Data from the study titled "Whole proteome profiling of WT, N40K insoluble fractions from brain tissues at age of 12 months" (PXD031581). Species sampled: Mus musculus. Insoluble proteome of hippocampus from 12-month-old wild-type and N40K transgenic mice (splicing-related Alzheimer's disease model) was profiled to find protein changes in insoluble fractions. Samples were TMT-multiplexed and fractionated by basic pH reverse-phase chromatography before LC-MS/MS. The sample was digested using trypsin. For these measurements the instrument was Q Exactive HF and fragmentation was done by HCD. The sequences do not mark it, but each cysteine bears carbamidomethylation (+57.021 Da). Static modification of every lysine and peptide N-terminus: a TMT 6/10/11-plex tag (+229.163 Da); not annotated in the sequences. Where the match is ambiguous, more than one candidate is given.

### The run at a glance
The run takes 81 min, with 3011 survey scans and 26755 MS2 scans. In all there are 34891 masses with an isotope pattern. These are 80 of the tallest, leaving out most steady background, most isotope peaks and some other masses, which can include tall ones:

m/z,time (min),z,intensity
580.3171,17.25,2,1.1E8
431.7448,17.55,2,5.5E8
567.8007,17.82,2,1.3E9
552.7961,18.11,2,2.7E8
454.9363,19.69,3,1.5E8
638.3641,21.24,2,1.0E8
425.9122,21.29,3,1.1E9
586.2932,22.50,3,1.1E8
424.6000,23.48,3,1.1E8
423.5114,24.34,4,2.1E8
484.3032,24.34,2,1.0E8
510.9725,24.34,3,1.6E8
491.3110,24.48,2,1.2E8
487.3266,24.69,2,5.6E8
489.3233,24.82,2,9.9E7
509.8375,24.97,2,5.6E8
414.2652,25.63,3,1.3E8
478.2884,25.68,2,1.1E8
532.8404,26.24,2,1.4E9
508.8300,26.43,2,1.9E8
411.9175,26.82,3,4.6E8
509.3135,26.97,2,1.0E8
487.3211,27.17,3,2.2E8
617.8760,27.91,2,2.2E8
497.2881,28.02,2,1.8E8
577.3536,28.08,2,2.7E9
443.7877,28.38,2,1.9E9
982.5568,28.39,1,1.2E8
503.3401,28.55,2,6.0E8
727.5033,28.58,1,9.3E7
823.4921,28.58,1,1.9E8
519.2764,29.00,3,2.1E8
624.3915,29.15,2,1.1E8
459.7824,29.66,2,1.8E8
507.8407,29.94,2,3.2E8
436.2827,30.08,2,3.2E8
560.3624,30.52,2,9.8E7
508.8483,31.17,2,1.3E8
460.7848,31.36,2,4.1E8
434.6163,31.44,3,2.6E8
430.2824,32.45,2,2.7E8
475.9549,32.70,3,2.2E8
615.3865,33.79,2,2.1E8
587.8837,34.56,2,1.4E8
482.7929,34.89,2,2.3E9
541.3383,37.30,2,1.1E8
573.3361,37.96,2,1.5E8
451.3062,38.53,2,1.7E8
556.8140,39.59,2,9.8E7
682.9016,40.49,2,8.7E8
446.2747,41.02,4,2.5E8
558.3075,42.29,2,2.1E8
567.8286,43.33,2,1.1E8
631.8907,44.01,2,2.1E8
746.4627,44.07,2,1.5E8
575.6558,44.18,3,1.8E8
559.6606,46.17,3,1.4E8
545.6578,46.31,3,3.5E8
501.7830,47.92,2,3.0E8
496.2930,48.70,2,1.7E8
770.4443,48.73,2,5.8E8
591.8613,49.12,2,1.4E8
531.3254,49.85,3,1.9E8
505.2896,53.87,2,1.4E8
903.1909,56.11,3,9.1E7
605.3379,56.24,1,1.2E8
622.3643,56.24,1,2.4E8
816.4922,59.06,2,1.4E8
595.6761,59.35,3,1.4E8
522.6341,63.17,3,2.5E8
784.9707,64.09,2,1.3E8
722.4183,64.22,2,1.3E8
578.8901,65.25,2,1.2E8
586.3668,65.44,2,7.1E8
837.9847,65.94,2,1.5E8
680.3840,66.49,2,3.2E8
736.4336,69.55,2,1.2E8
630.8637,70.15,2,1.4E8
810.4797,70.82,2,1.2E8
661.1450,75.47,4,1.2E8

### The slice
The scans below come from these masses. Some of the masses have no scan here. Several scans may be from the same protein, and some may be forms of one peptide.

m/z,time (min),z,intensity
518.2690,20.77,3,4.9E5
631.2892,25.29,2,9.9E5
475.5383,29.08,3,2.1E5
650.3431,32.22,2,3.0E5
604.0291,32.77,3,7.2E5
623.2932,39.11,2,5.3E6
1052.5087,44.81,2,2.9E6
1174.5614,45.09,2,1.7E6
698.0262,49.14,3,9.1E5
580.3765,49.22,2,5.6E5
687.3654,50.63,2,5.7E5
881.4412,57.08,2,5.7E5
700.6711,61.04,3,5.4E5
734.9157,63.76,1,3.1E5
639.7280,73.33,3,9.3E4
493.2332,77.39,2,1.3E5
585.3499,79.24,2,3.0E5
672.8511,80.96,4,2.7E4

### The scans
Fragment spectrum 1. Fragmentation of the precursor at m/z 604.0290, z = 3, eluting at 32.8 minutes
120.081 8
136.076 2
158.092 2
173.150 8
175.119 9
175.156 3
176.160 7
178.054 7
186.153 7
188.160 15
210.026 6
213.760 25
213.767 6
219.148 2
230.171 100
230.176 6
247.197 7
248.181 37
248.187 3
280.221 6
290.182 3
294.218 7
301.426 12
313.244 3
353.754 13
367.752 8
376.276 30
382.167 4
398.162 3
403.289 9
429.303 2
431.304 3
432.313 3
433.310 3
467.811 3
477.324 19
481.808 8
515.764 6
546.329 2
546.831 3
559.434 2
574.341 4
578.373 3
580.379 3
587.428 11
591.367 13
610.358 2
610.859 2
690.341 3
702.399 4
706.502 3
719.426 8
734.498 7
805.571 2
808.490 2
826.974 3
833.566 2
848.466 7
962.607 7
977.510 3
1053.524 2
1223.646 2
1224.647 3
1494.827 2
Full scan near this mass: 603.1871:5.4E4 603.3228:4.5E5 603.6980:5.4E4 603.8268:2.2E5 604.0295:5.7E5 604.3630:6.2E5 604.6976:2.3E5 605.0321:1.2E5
First choice: KFVEEQNTK - 99%
From: Synapse-associated protein 1 (Syap1, Q9D5V6)
Peaks accounted for: 230.171 = tag ion; 376.276 = y_1; 477.324 = y_2; 591.367 = y_3; 587.428 = b_1; 367.752 = b_2++; 120.081 = Imm-F; 481.808 = b_4++; 719.426 = y_4; 294.218 = b_1++; 962.607 = b_4; 734.498 = b_2; 848.466 = y_5; 702.399 = y_4-NH3; 574.341 = y_3-NH3; 546.831 = b_5++ 13C; 977.510 = y_6; 706.502 = a_2; 1224.647 = y_8 13C; 546.329 = b_5++; 559.434 = a_1; 610.859 = b_6++ 13C; 610.358 = b_6++; 805.571 = a_3; 833.566 = b_3; 1223.646 = y_8

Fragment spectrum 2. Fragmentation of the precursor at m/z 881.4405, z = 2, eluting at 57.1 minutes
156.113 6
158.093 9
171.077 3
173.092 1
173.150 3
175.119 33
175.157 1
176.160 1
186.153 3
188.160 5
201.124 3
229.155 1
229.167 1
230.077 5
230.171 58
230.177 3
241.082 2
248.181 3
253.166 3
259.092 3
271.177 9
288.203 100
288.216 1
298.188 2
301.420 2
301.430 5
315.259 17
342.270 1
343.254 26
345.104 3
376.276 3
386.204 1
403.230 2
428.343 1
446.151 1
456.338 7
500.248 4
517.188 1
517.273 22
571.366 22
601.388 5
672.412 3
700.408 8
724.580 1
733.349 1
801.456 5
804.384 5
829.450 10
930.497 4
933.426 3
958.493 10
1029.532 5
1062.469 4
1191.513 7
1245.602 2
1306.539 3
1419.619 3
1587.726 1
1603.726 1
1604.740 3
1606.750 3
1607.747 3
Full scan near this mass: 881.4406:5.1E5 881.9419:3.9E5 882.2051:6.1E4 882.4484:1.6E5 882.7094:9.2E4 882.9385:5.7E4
First choice: LLDEEEATDNDLR - 99%
From: Programmed cell death 6-interacting protein (Pdcd6ip, Q9WU78)
Peaks accounted for: 288.203 = y_2; 230.171 = tag ion; 175.119 = y_1; 343.254 = b_1; 571.366 = b_3; 517.273 = y_4; 315.259 = a_1; 829.450 = b_5; 958.493 = b_6; 158.093 = y_1-NH3; 271.177 = y_2-NH3; 700.408 = b_4; 1191.513 = y_10; 456.338 = b_2; 230.077 = internal-DN; 1029.532 = b_7; 804.384 = y_7; 801.456 = a_5; 500.248 = y_4-NH3; 930.497 = a_6; 1062.469 = y_9; 933.426 = y_8; 345.104 = internal-DND; 1306.539 = y_11; 672.412 = a_4; 259.092 = internal-EE; 1419.619 = y_12; 1245.602 = b_9; 403.230 = y_3; 241.082 = internal-EE-H2O; 446.151 = internal-TDND; 173.092 = internal-AT; 428.343 = a_2; 386.204 = y_3-NH3; 733.349 = y_6

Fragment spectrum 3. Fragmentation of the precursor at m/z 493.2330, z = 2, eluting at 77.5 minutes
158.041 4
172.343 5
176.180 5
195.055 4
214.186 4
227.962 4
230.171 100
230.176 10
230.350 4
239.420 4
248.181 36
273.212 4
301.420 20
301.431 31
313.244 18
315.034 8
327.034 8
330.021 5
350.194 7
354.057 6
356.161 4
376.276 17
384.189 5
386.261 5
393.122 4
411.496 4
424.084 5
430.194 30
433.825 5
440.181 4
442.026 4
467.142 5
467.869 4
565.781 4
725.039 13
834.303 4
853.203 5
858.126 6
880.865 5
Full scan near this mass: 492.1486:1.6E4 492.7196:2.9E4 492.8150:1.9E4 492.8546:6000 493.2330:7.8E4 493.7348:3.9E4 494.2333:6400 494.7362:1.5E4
First choice: no reliable match

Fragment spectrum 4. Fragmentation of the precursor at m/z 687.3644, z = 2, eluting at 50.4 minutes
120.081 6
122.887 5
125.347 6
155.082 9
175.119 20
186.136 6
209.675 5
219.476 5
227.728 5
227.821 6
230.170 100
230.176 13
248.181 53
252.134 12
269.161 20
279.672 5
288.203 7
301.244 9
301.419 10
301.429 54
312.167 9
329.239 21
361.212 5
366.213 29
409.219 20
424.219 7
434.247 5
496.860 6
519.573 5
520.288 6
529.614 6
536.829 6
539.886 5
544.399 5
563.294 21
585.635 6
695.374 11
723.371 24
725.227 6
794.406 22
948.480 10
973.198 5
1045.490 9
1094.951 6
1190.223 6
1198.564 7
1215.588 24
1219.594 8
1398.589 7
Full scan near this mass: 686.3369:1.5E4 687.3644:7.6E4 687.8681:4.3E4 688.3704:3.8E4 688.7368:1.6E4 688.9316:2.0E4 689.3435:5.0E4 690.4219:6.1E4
First choice: VSFCAPGPPGR - 85%
From: Ribonucleoprotein PTB-binding 1 (Raver1, Q9CW46)
Peaks accounted for: 230.170 = tag ion; 723.371 = b_4; 794.406 = b_5; 563.294 = y_6-NH3; 329.239 = b_1; 175.119 = y_1; 409.219 = y_4-NH3; 252.134 = internal-PGP; 695.374 = a_4; 948.480 = b_7; 1045.490 = y_10; 301.244 = a_1; 312.167 = y_3-NH3; 120.081 = Imm-F

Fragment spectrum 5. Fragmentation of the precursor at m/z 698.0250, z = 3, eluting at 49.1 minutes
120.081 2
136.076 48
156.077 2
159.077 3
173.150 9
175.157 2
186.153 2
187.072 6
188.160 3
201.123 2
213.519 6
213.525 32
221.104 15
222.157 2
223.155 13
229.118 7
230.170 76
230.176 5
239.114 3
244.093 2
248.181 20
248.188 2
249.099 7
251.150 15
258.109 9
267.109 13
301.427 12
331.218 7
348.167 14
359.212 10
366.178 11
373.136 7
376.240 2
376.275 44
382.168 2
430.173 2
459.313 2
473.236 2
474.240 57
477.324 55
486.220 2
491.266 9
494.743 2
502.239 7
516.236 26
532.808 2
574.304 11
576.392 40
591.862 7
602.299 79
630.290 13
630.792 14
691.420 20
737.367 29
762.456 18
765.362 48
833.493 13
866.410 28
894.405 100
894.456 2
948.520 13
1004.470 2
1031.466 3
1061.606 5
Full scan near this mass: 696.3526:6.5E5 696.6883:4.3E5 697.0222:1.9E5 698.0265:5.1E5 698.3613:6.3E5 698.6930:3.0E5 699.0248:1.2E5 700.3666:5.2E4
First choice: EDQYEHLDAADVTK - 99%
From: Heat shock 70 kDa protein 4 (Hspa4, Q61316)
Peaks accounted for: 894.405 = b_5; 602.299 = b_3; 230.170 = tag ion; 474.240 = b_2; 477.324 = y_2; 765.362 = b_4; 136.076 = Imm-Y; 376.275 = y_1; 576.392 = y_3; 737.367 = a_4; 866.410 = a_5; 516.236 = b_6++; 691.420 = y_4; 762.456 = y_5; 251.150 = internal-HL; 630.792 = b_8++ 13C; 267.109 = internal-EH; 223.155 = internal-HL-CO; 948.520 = y_7; 833.493 = y_6; 630.290 = b_8++; 574.304 = a_3; 366.178 = internal-HLD; 359.212 = b_1; 258.109 = internal-DAA; 331.218 = a_1; 249.099 = internal-EH-H2O; 373.136 = internal-DAAD; 229.118 = internal-LD; 187.072 = internal-DA; 1061.606 = y_8; 239.114 = internal-EH-CO; 159.077 = internal-DA-CO; 1031.466 = b_6; 244.093 = internal-DQ; 201.123 = internal-VT; 459.313 = y_2-H2O; 430.173 = internal-YEH

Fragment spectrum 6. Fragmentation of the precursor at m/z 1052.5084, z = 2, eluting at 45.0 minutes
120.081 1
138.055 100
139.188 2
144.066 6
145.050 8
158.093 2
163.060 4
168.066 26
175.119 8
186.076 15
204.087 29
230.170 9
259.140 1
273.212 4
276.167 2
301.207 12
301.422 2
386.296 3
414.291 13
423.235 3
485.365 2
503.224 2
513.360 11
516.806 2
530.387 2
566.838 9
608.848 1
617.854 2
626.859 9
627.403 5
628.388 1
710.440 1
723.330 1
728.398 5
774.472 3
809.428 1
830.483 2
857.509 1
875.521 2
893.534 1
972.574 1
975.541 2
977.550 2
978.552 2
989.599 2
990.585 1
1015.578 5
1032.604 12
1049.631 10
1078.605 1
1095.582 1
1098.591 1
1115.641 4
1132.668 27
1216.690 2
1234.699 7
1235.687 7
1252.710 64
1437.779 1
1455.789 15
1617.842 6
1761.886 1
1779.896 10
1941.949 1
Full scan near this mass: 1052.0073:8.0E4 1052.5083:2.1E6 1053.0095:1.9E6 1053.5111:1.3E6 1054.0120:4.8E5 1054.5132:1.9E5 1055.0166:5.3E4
First choice: ALVN[+1054.3700]FTR - 90%
From: Basement membrane-specific heparan sulfate proteoglycan core protein (Hspg2, Q05793)
Peaks accounted for: 138.055 = HexNAc fragment oxonium; 1252.710 = Y1; 204.087 = HexNAc oxonium; 168.066 = HexNAc-2H2O oxonium; 1455.789 = Y2; 186.076 = HexNAc-H2O oxonium; 414.291 = b_2; 301.207 = b_1; 513.360 = b_3; 1779.896 = Y4; 1049.631 = Y0; 626.859 = Y1++; 230.170 = tag ion; 175.119 = y_1; 1617.842 = Y3; 144.066 = HexNAc fragment oxonium; 627.403 = b_4; 728.398 = Y2++; 273.212 = a_1; 386.296 = a_2; 774.472 = b_5; 423.235 = y_3; 276.167 = y_2; 485.365 = a_3; 158.093 = y_1-NH3; 875.521 = b_6; 809.428 = Y3++; 1941.949 = Y5; 120.081 = Imm-F; 259.140 = y_2-NH3; 857.509 = b_6-H2O

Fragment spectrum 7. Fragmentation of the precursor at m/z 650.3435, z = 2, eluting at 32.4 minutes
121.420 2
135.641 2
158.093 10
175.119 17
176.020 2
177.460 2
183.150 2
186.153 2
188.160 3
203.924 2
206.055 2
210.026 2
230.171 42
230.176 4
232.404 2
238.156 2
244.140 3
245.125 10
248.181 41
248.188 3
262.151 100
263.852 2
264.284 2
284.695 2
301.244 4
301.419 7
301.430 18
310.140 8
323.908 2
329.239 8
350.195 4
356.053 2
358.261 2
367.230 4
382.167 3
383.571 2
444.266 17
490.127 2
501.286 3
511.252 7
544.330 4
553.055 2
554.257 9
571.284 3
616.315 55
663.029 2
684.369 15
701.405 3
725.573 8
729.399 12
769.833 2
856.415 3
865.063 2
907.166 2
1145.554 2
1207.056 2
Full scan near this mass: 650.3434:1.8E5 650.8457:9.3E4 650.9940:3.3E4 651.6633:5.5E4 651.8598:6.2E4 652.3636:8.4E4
First choice: VDGDLPPDSR - 99%
From: Basement membrane-specific heparan sulfate proteoglycan core protein (Hspg2, Q05793)
Peaks accounted for: 262.151 = y_2; 616.315 = b_4; 230.171 = tag ion; 175.119 = y_1; 444.266 = b_2; 684.369 = y_6; 729.399 = b_5; 245.125 = y_2-NH3; 158.093 = y_1-NH3; 554.257 = y_5-NH3; 310.140 = internal-PPD; 329.239 = b_1; 301.244 = a_1; 571.284 = y_5; 856.415 = y_8; 501.286 = b_3; 701.405 = a_5; 244.140 = y_2-H2O

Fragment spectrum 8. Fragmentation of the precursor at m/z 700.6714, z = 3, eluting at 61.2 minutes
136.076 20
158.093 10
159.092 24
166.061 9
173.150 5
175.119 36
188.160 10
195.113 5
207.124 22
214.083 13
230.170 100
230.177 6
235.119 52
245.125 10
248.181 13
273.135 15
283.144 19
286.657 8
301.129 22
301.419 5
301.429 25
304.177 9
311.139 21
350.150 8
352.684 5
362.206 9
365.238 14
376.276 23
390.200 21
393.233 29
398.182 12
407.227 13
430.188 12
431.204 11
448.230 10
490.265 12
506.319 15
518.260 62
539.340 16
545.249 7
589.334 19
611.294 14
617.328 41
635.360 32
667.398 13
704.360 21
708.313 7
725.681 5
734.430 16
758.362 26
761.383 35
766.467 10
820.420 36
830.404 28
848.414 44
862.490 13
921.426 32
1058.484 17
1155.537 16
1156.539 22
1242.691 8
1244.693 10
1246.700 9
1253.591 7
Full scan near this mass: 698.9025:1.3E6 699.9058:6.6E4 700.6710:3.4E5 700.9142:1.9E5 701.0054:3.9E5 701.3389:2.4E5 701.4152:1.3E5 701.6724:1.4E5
First choice: CQVSGSPPHYFYWSR - 99%
From: Basement membrane-specific heparan sulfate proteoglycan core protein (Hspg2, Q05793)
Peaks accounted for: 230.170 = tag ion; 518.260 = b_2; 235.119 = internal-PH; 848.414 = b_6; 617.328 = b_3; 175.119 = y_1; 820.420 = a_6; 761.383 = b_5; 921.426 = y_6; 830.404 = b_6-H2O; 758.362 = y_5; 159.092 = Imm-W; 301.129 = internal-HY; 207.124 = internal-PH-CO; 1156.539 = y_8 13C; 390.200 = b_1; 704.360 = b_4; 311.139 = internal-YF; 136.076 = Imm-Y; 283.144 = internal-YF-CO; 589.334 = a_3; 1058.484 = y_7; 1155.537 = y_8; 273.135 = internal-HY-CO; 611.294 = y_4; 398.182 = internal-PHY; 490.265 = a_2; 431.204 = y_3-NH3; 245.125 = y_2-NH3; 158.093 = y_1-NH3; 448.230 = y_3; 362.206 = a_1; 350.150 = internal-YW; 708.313 = internal-PHYFY; 545.249 = internal-PHYF; 195.113 = internal-PP

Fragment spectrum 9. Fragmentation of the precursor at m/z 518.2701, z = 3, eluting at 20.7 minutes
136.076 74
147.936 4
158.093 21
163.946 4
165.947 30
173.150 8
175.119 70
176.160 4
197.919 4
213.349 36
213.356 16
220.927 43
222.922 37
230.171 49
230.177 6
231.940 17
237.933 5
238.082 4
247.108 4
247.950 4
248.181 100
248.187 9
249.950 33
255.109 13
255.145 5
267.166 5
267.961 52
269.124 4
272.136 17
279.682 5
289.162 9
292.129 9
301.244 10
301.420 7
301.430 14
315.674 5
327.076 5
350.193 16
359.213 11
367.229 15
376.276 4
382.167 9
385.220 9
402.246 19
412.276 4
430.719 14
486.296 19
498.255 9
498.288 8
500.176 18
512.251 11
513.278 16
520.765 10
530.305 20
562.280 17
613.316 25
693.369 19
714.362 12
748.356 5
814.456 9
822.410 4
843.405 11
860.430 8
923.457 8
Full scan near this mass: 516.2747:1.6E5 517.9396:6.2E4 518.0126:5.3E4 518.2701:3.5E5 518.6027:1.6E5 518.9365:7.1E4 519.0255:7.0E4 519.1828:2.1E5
First choice: ERDTEYQLNR - 99%
From: TBC domain-containing protein kinase-like protein (Tbck, Q8BM85)
Peaks accounted for: 136.076 = Imm-Y; 175.119 = y_1; 230.171 = tag ion; 613.316 = b_3-NH3; 158.093 = y_1-NH3; 530.305 = y_4; 402.246 = y_3; 693.369 = y_5; 272.136 = y_2-NH3; 513.278 = y_4-NH3; 430.719 = b_5++; 714.362 = b_4-NH3; 359.213 = b_1; 512.251 = b_6++; 843.405 = b_5-NH3; 289.162 = y_2; 385.220 = y_3-NH3; 498.288 = b_2-NH3; 860.430 = b_5; 923.457 = y_7; 315.674 = b_3++; 822.410 = y_6

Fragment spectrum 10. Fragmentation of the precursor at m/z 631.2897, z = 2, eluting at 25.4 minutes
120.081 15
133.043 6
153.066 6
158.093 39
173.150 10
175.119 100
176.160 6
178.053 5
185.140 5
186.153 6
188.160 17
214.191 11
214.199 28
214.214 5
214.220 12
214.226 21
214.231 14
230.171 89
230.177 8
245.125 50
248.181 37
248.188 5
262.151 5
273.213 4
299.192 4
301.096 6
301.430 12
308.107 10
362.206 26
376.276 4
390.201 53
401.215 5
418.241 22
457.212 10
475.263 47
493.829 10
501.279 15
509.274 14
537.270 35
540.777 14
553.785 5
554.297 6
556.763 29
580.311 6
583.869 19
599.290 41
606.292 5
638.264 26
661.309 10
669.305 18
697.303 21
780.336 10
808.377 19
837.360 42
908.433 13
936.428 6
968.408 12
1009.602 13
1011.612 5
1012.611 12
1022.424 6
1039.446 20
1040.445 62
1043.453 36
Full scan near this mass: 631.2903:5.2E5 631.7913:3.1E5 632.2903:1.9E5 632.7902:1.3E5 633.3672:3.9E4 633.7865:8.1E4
First choice: CFCM[+15.9949]GVSR - 99%
From: Basement membrane-specific heparan sulfate proteoglycan core protein (Hspg2, Q05793)
Peaks accounted for: 175.119 = y_1; 230.171 = tag ion; 390.201 = b_1; 245.125 = y_2-NH3; 837.360 = b_5-CH4SO; 599.290 = p-CH4SO++; 158.093 = y_1-NH3; 537.270 = b_2; 362.206 = a_1; 418.241 = y_4; 697.303 = b_3; 808.377 = y_7-CH4SO; 669.305 = a_3; 120.081 = Imm-F; 501.279 = y_5-CH4SO; 509.274 = a_2; 661.309 = y_6-CH4SO; 780.336 = b_4-CH4SO; 133.043 = Imm-C(cam); 936.428 = b_6-CH4SO; 262.151 = y_2; 401.215 = y_4-NH3

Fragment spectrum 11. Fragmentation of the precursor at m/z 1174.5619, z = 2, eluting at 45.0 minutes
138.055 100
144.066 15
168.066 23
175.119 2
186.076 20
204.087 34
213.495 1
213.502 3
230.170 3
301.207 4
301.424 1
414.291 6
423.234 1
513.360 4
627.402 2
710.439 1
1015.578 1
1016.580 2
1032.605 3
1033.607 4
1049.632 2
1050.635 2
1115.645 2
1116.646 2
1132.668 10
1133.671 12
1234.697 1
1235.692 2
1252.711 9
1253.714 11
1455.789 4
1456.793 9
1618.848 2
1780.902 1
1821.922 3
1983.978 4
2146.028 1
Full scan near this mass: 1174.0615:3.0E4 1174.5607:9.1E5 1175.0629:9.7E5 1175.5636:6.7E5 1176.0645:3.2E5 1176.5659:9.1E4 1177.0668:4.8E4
First choice: ALVN[+1298.4760]FTR - 90%
From: Basement membrane-specific heparan sulfate proteoglycan core protein (Hspg2, Q05793)
Peaks accounted for: 138.055 = HexNAc fragment oxonium; 204.087 = HexNAc oxonium; 168.066 = HexNAc-2H2O oxonium; 186.076 = HexNAc-H2O oxonium; 144.066 = HexNAc fragment oxonium; 1253.714 = Y1 13C; 1252.711 = Y1; 414.291 = b_2; 301.207 = b_1; 513.360 = b_3; 1455.789 = Y2; 230.170 = tag ion; 175.119 = y_1; 1049.632 = Y0; 627.402 = b_4; 423.234 = y_3

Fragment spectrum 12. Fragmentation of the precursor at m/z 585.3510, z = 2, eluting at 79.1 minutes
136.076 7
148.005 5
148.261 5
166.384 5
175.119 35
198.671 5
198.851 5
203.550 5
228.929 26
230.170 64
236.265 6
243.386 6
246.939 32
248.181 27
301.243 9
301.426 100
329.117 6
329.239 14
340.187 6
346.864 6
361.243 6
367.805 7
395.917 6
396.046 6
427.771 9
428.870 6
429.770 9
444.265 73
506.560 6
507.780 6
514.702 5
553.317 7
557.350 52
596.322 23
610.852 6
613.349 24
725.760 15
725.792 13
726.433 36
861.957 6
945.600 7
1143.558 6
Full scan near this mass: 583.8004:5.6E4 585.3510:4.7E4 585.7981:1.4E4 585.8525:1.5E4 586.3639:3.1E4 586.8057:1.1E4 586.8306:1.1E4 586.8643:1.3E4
First choice: VDIPPLMR - 85%
From: TBC domain-containing protein kinase-like protein (Tbck, Q8BM85)
Peaks accounted for: 444.265 = b_2; 230.170 = tag ion; 557.350 = b_3; 726.433 = y_6; 175.119 = y_1; 613.349 = y_5; 596.322 = y_5-NH3; 329.239 = b_1; 301.243 = a_1

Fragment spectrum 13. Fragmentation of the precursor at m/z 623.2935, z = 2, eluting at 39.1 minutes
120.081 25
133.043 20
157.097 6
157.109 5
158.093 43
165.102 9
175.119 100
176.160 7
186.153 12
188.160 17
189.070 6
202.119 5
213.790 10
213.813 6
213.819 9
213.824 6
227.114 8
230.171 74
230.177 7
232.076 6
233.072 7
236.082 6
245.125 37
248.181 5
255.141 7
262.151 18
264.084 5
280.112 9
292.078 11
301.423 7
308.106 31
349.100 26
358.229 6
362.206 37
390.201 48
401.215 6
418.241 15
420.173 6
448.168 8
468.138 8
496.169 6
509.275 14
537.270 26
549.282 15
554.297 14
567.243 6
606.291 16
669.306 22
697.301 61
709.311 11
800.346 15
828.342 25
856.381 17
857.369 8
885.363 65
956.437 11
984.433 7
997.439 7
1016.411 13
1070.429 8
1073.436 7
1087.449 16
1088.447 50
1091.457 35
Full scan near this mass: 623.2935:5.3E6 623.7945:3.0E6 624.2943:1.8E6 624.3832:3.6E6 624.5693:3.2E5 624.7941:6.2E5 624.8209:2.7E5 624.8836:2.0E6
Compared with scan 10, this peptide measures about 15.99 Da lighter. The peaks in common include scan 10's b_1, b_2, b_3, y_1, y_2 and y_4.
First choice: CFCMGVSR - 99%
From: Basement membrane-specific heparan sulfate proteoglycan core protein (Hspg2, Q05793)
Peaks accounted for: 175.119 = y_1; 230.171 = tag ion; 885.363 = b_5; 697.301 = b_3; 390.201 = b_1; 158.093 = y_1-NH3; 245.125 = y_2-NH3; 362.206 = a_1; 308.106 = internal-FC; 537.270 = b_2; 349.100 = internal-CMG; 828.342 = b_4; 120.081 = Imm-F; 669.306 = a_3; 133.043 = Imm-C(cam); 262.151 = y_2; 856.381 = y_7; 418.241 = y_4; 800.346 = a_4; 549.282 = y_5; 509.275 = a_2; 292.078 = internal-CM; 956.437 = a_6; 709.311 = y_6; 280.112 = internal-FC-CO; 448.168 = internal-CMGV; 857.369 = a_5; 984.433 = b_6; 496.169 = internal-FCMG; 189.070 = internal-MG; 401.215 = y_4-NH3; 157.097 = internal-GV; 264.084 = internal-CM-CO; 157.109 = y_1-H2O

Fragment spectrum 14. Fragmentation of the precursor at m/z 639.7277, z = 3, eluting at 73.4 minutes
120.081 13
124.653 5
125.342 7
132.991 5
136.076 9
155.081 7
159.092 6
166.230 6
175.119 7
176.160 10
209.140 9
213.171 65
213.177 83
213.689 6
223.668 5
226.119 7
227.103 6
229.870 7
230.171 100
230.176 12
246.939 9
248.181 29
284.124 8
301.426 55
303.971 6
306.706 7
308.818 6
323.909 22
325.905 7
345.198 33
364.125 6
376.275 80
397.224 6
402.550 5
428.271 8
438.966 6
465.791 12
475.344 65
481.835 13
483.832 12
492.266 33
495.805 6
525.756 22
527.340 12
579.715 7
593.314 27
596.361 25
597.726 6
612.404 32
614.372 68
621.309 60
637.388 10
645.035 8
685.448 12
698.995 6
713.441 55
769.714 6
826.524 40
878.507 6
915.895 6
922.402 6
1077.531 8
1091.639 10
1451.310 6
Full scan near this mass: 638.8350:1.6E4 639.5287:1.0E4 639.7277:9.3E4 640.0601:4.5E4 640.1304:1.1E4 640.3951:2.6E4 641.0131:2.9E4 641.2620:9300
First choice: PTVSVLPEGPVHVK - 99%
From: Basement membrane-specific heparan sulfate proteoglycan core protein (Hspg2, Q05793)
Peaks accounted for: 230.171 = tag ion; 376.275 = y_1; 614.372 = b_4; 475.344 = y_2; 713.441 = b_5; 826.524 = b_6; 612.404 = y_3; 596.361 = b_4-H2O; 527.340 = b_3; 685.448 = a_5; 1091.639 = y_8; 284.124 = internal-PEG; 428.271 = b_2; 306.706 = y_3++

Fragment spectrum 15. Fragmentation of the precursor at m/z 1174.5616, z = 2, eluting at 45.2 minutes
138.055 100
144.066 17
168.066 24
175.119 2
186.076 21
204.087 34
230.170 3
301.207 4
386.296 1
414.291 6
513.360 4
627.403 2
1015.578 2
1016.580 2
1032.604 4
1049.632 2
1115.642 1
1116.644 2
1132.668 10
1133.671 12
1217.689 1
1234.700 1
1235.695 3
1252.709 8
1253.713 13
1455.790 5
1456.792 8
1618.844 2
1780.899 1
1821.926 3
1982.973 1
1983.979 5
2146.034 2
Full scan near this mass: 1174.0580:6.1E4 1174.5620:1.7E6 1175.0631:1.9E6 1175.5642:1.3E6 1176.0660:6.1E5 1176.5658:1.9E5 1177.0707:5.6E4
First choice: ALVN[+1298.4760]FTR - 90%
From: Basement membrane-specific heparan sulfate proteoglycan core protein (Hspg2, Q05793)
Peaks accounted for: 138.055 = HexNAc fragment oxonium; 204.087 = HexNAc oxonium; 168.066 = HexNAc-2H2O oxonium; 186.076 = HexNAc-H2O oxonium; 144.066 = HexNAc fragment oxonium; 1252.709 = Y1; 1456.792 = Y2 13C; 414.291 = b_2; 1455.790 = Y2; 301.207 = b_1; 513.360 = b_3; 230.170 = tag ion; 1049.632 = Y0; 175.119 = y_1; 627.403 = b_4; 386.296 = a_2

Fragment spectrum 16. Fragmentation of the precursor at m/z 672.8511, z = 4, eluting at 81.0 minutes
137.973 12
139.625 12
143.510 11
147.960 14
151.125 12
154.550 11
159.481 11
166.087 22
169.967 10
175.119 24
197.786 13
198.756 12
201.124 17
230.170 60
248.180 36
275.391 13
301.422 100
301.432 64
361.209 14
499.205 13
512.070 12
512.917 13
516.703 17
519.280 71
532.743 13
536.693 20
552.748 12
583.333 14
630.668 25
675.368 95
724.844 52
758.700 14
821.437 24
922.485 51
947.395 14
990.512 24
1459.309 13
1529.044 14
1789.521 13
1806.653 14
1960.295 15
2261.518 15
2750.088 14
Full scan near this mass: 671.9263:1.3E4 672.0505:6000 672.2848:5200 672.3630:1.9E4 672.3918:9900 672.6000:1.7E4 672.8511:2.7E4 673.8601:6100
First choice: MASVGLSDIVM[+15.9949]DTTVTHTTIHGR isolated at M+1 - 90%
From: Basement membrane-specific heparan sulfate proteoglycan core protein (Hspg2, Q05793)
Peaks accounted for: 675.368 = b_5; 519.280 = b_3; 230.170 = tag ion; 922.485 = y_8; 175.119 = y_1; 990.512 = b_8; 821.437 = y_7; 361.209 = b_1; 583.333 = y_5

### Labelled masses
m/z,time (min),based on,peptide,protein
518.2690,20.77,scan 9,ERDTEYQLNR,Tbck
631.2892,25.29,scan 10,CFCM[+15.9949]GVSR,Hspg2
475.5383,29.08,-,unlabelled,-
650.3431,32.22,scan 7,VDGDLPPDSR,Hspg2
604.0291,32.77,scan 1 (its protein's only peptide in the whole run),KFVEEQNTK,Syap1 (rests on one peptide)
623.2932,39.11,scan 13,CFCMGVSR,Hspg2
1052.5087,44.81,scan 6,ALVN[+1054.3700]FTR,Hspg2
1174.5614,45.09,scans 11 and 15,ALVN[+1298.4760]FTR,Hspg2
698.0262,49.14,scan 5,EDQYEHLDAADVTK,Hspa4
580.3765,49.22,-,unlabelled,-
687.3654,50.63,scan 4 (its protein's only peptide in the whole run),VSFCAPGPPGR,Raver1 (rests on one peptide)
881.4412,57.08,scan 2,LLDEEEATDNDLR,Pdcd6ip
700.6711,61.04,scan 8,CQVSGSPPHYFYWSR,Hspg2
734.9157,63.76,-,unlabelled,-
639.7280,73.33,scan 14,PTVSVLPEGPVHVK,Hspg2
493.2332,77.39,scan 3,unlabelled,-
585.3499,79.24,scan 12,VDIPPLMR,Tbck
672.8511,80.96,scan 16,MASVGLSDIVM[+15.9949]DTTVTHTTIHGR isolated at M+1,Hspg2

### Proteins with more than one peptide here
- Scans 6, 7, 8, 10, 11, 13, 14, 15 and 16: 6 peptides of Basement membrane-specific heparan sulfate proteoglycan core protein (Hspg2, Q05793). These scans cover residues 86-92, 702-724, 924-931, 1697-1711, 2434-2447 and 2932-2941 of its 3707 residues.
- Scans 9 and 12: 2 peptides of TBC domain-containing protein kinase-like protein (Tbck, Q8BM85). These scans cover residues 432-441 and 465-472 of its 893 residues.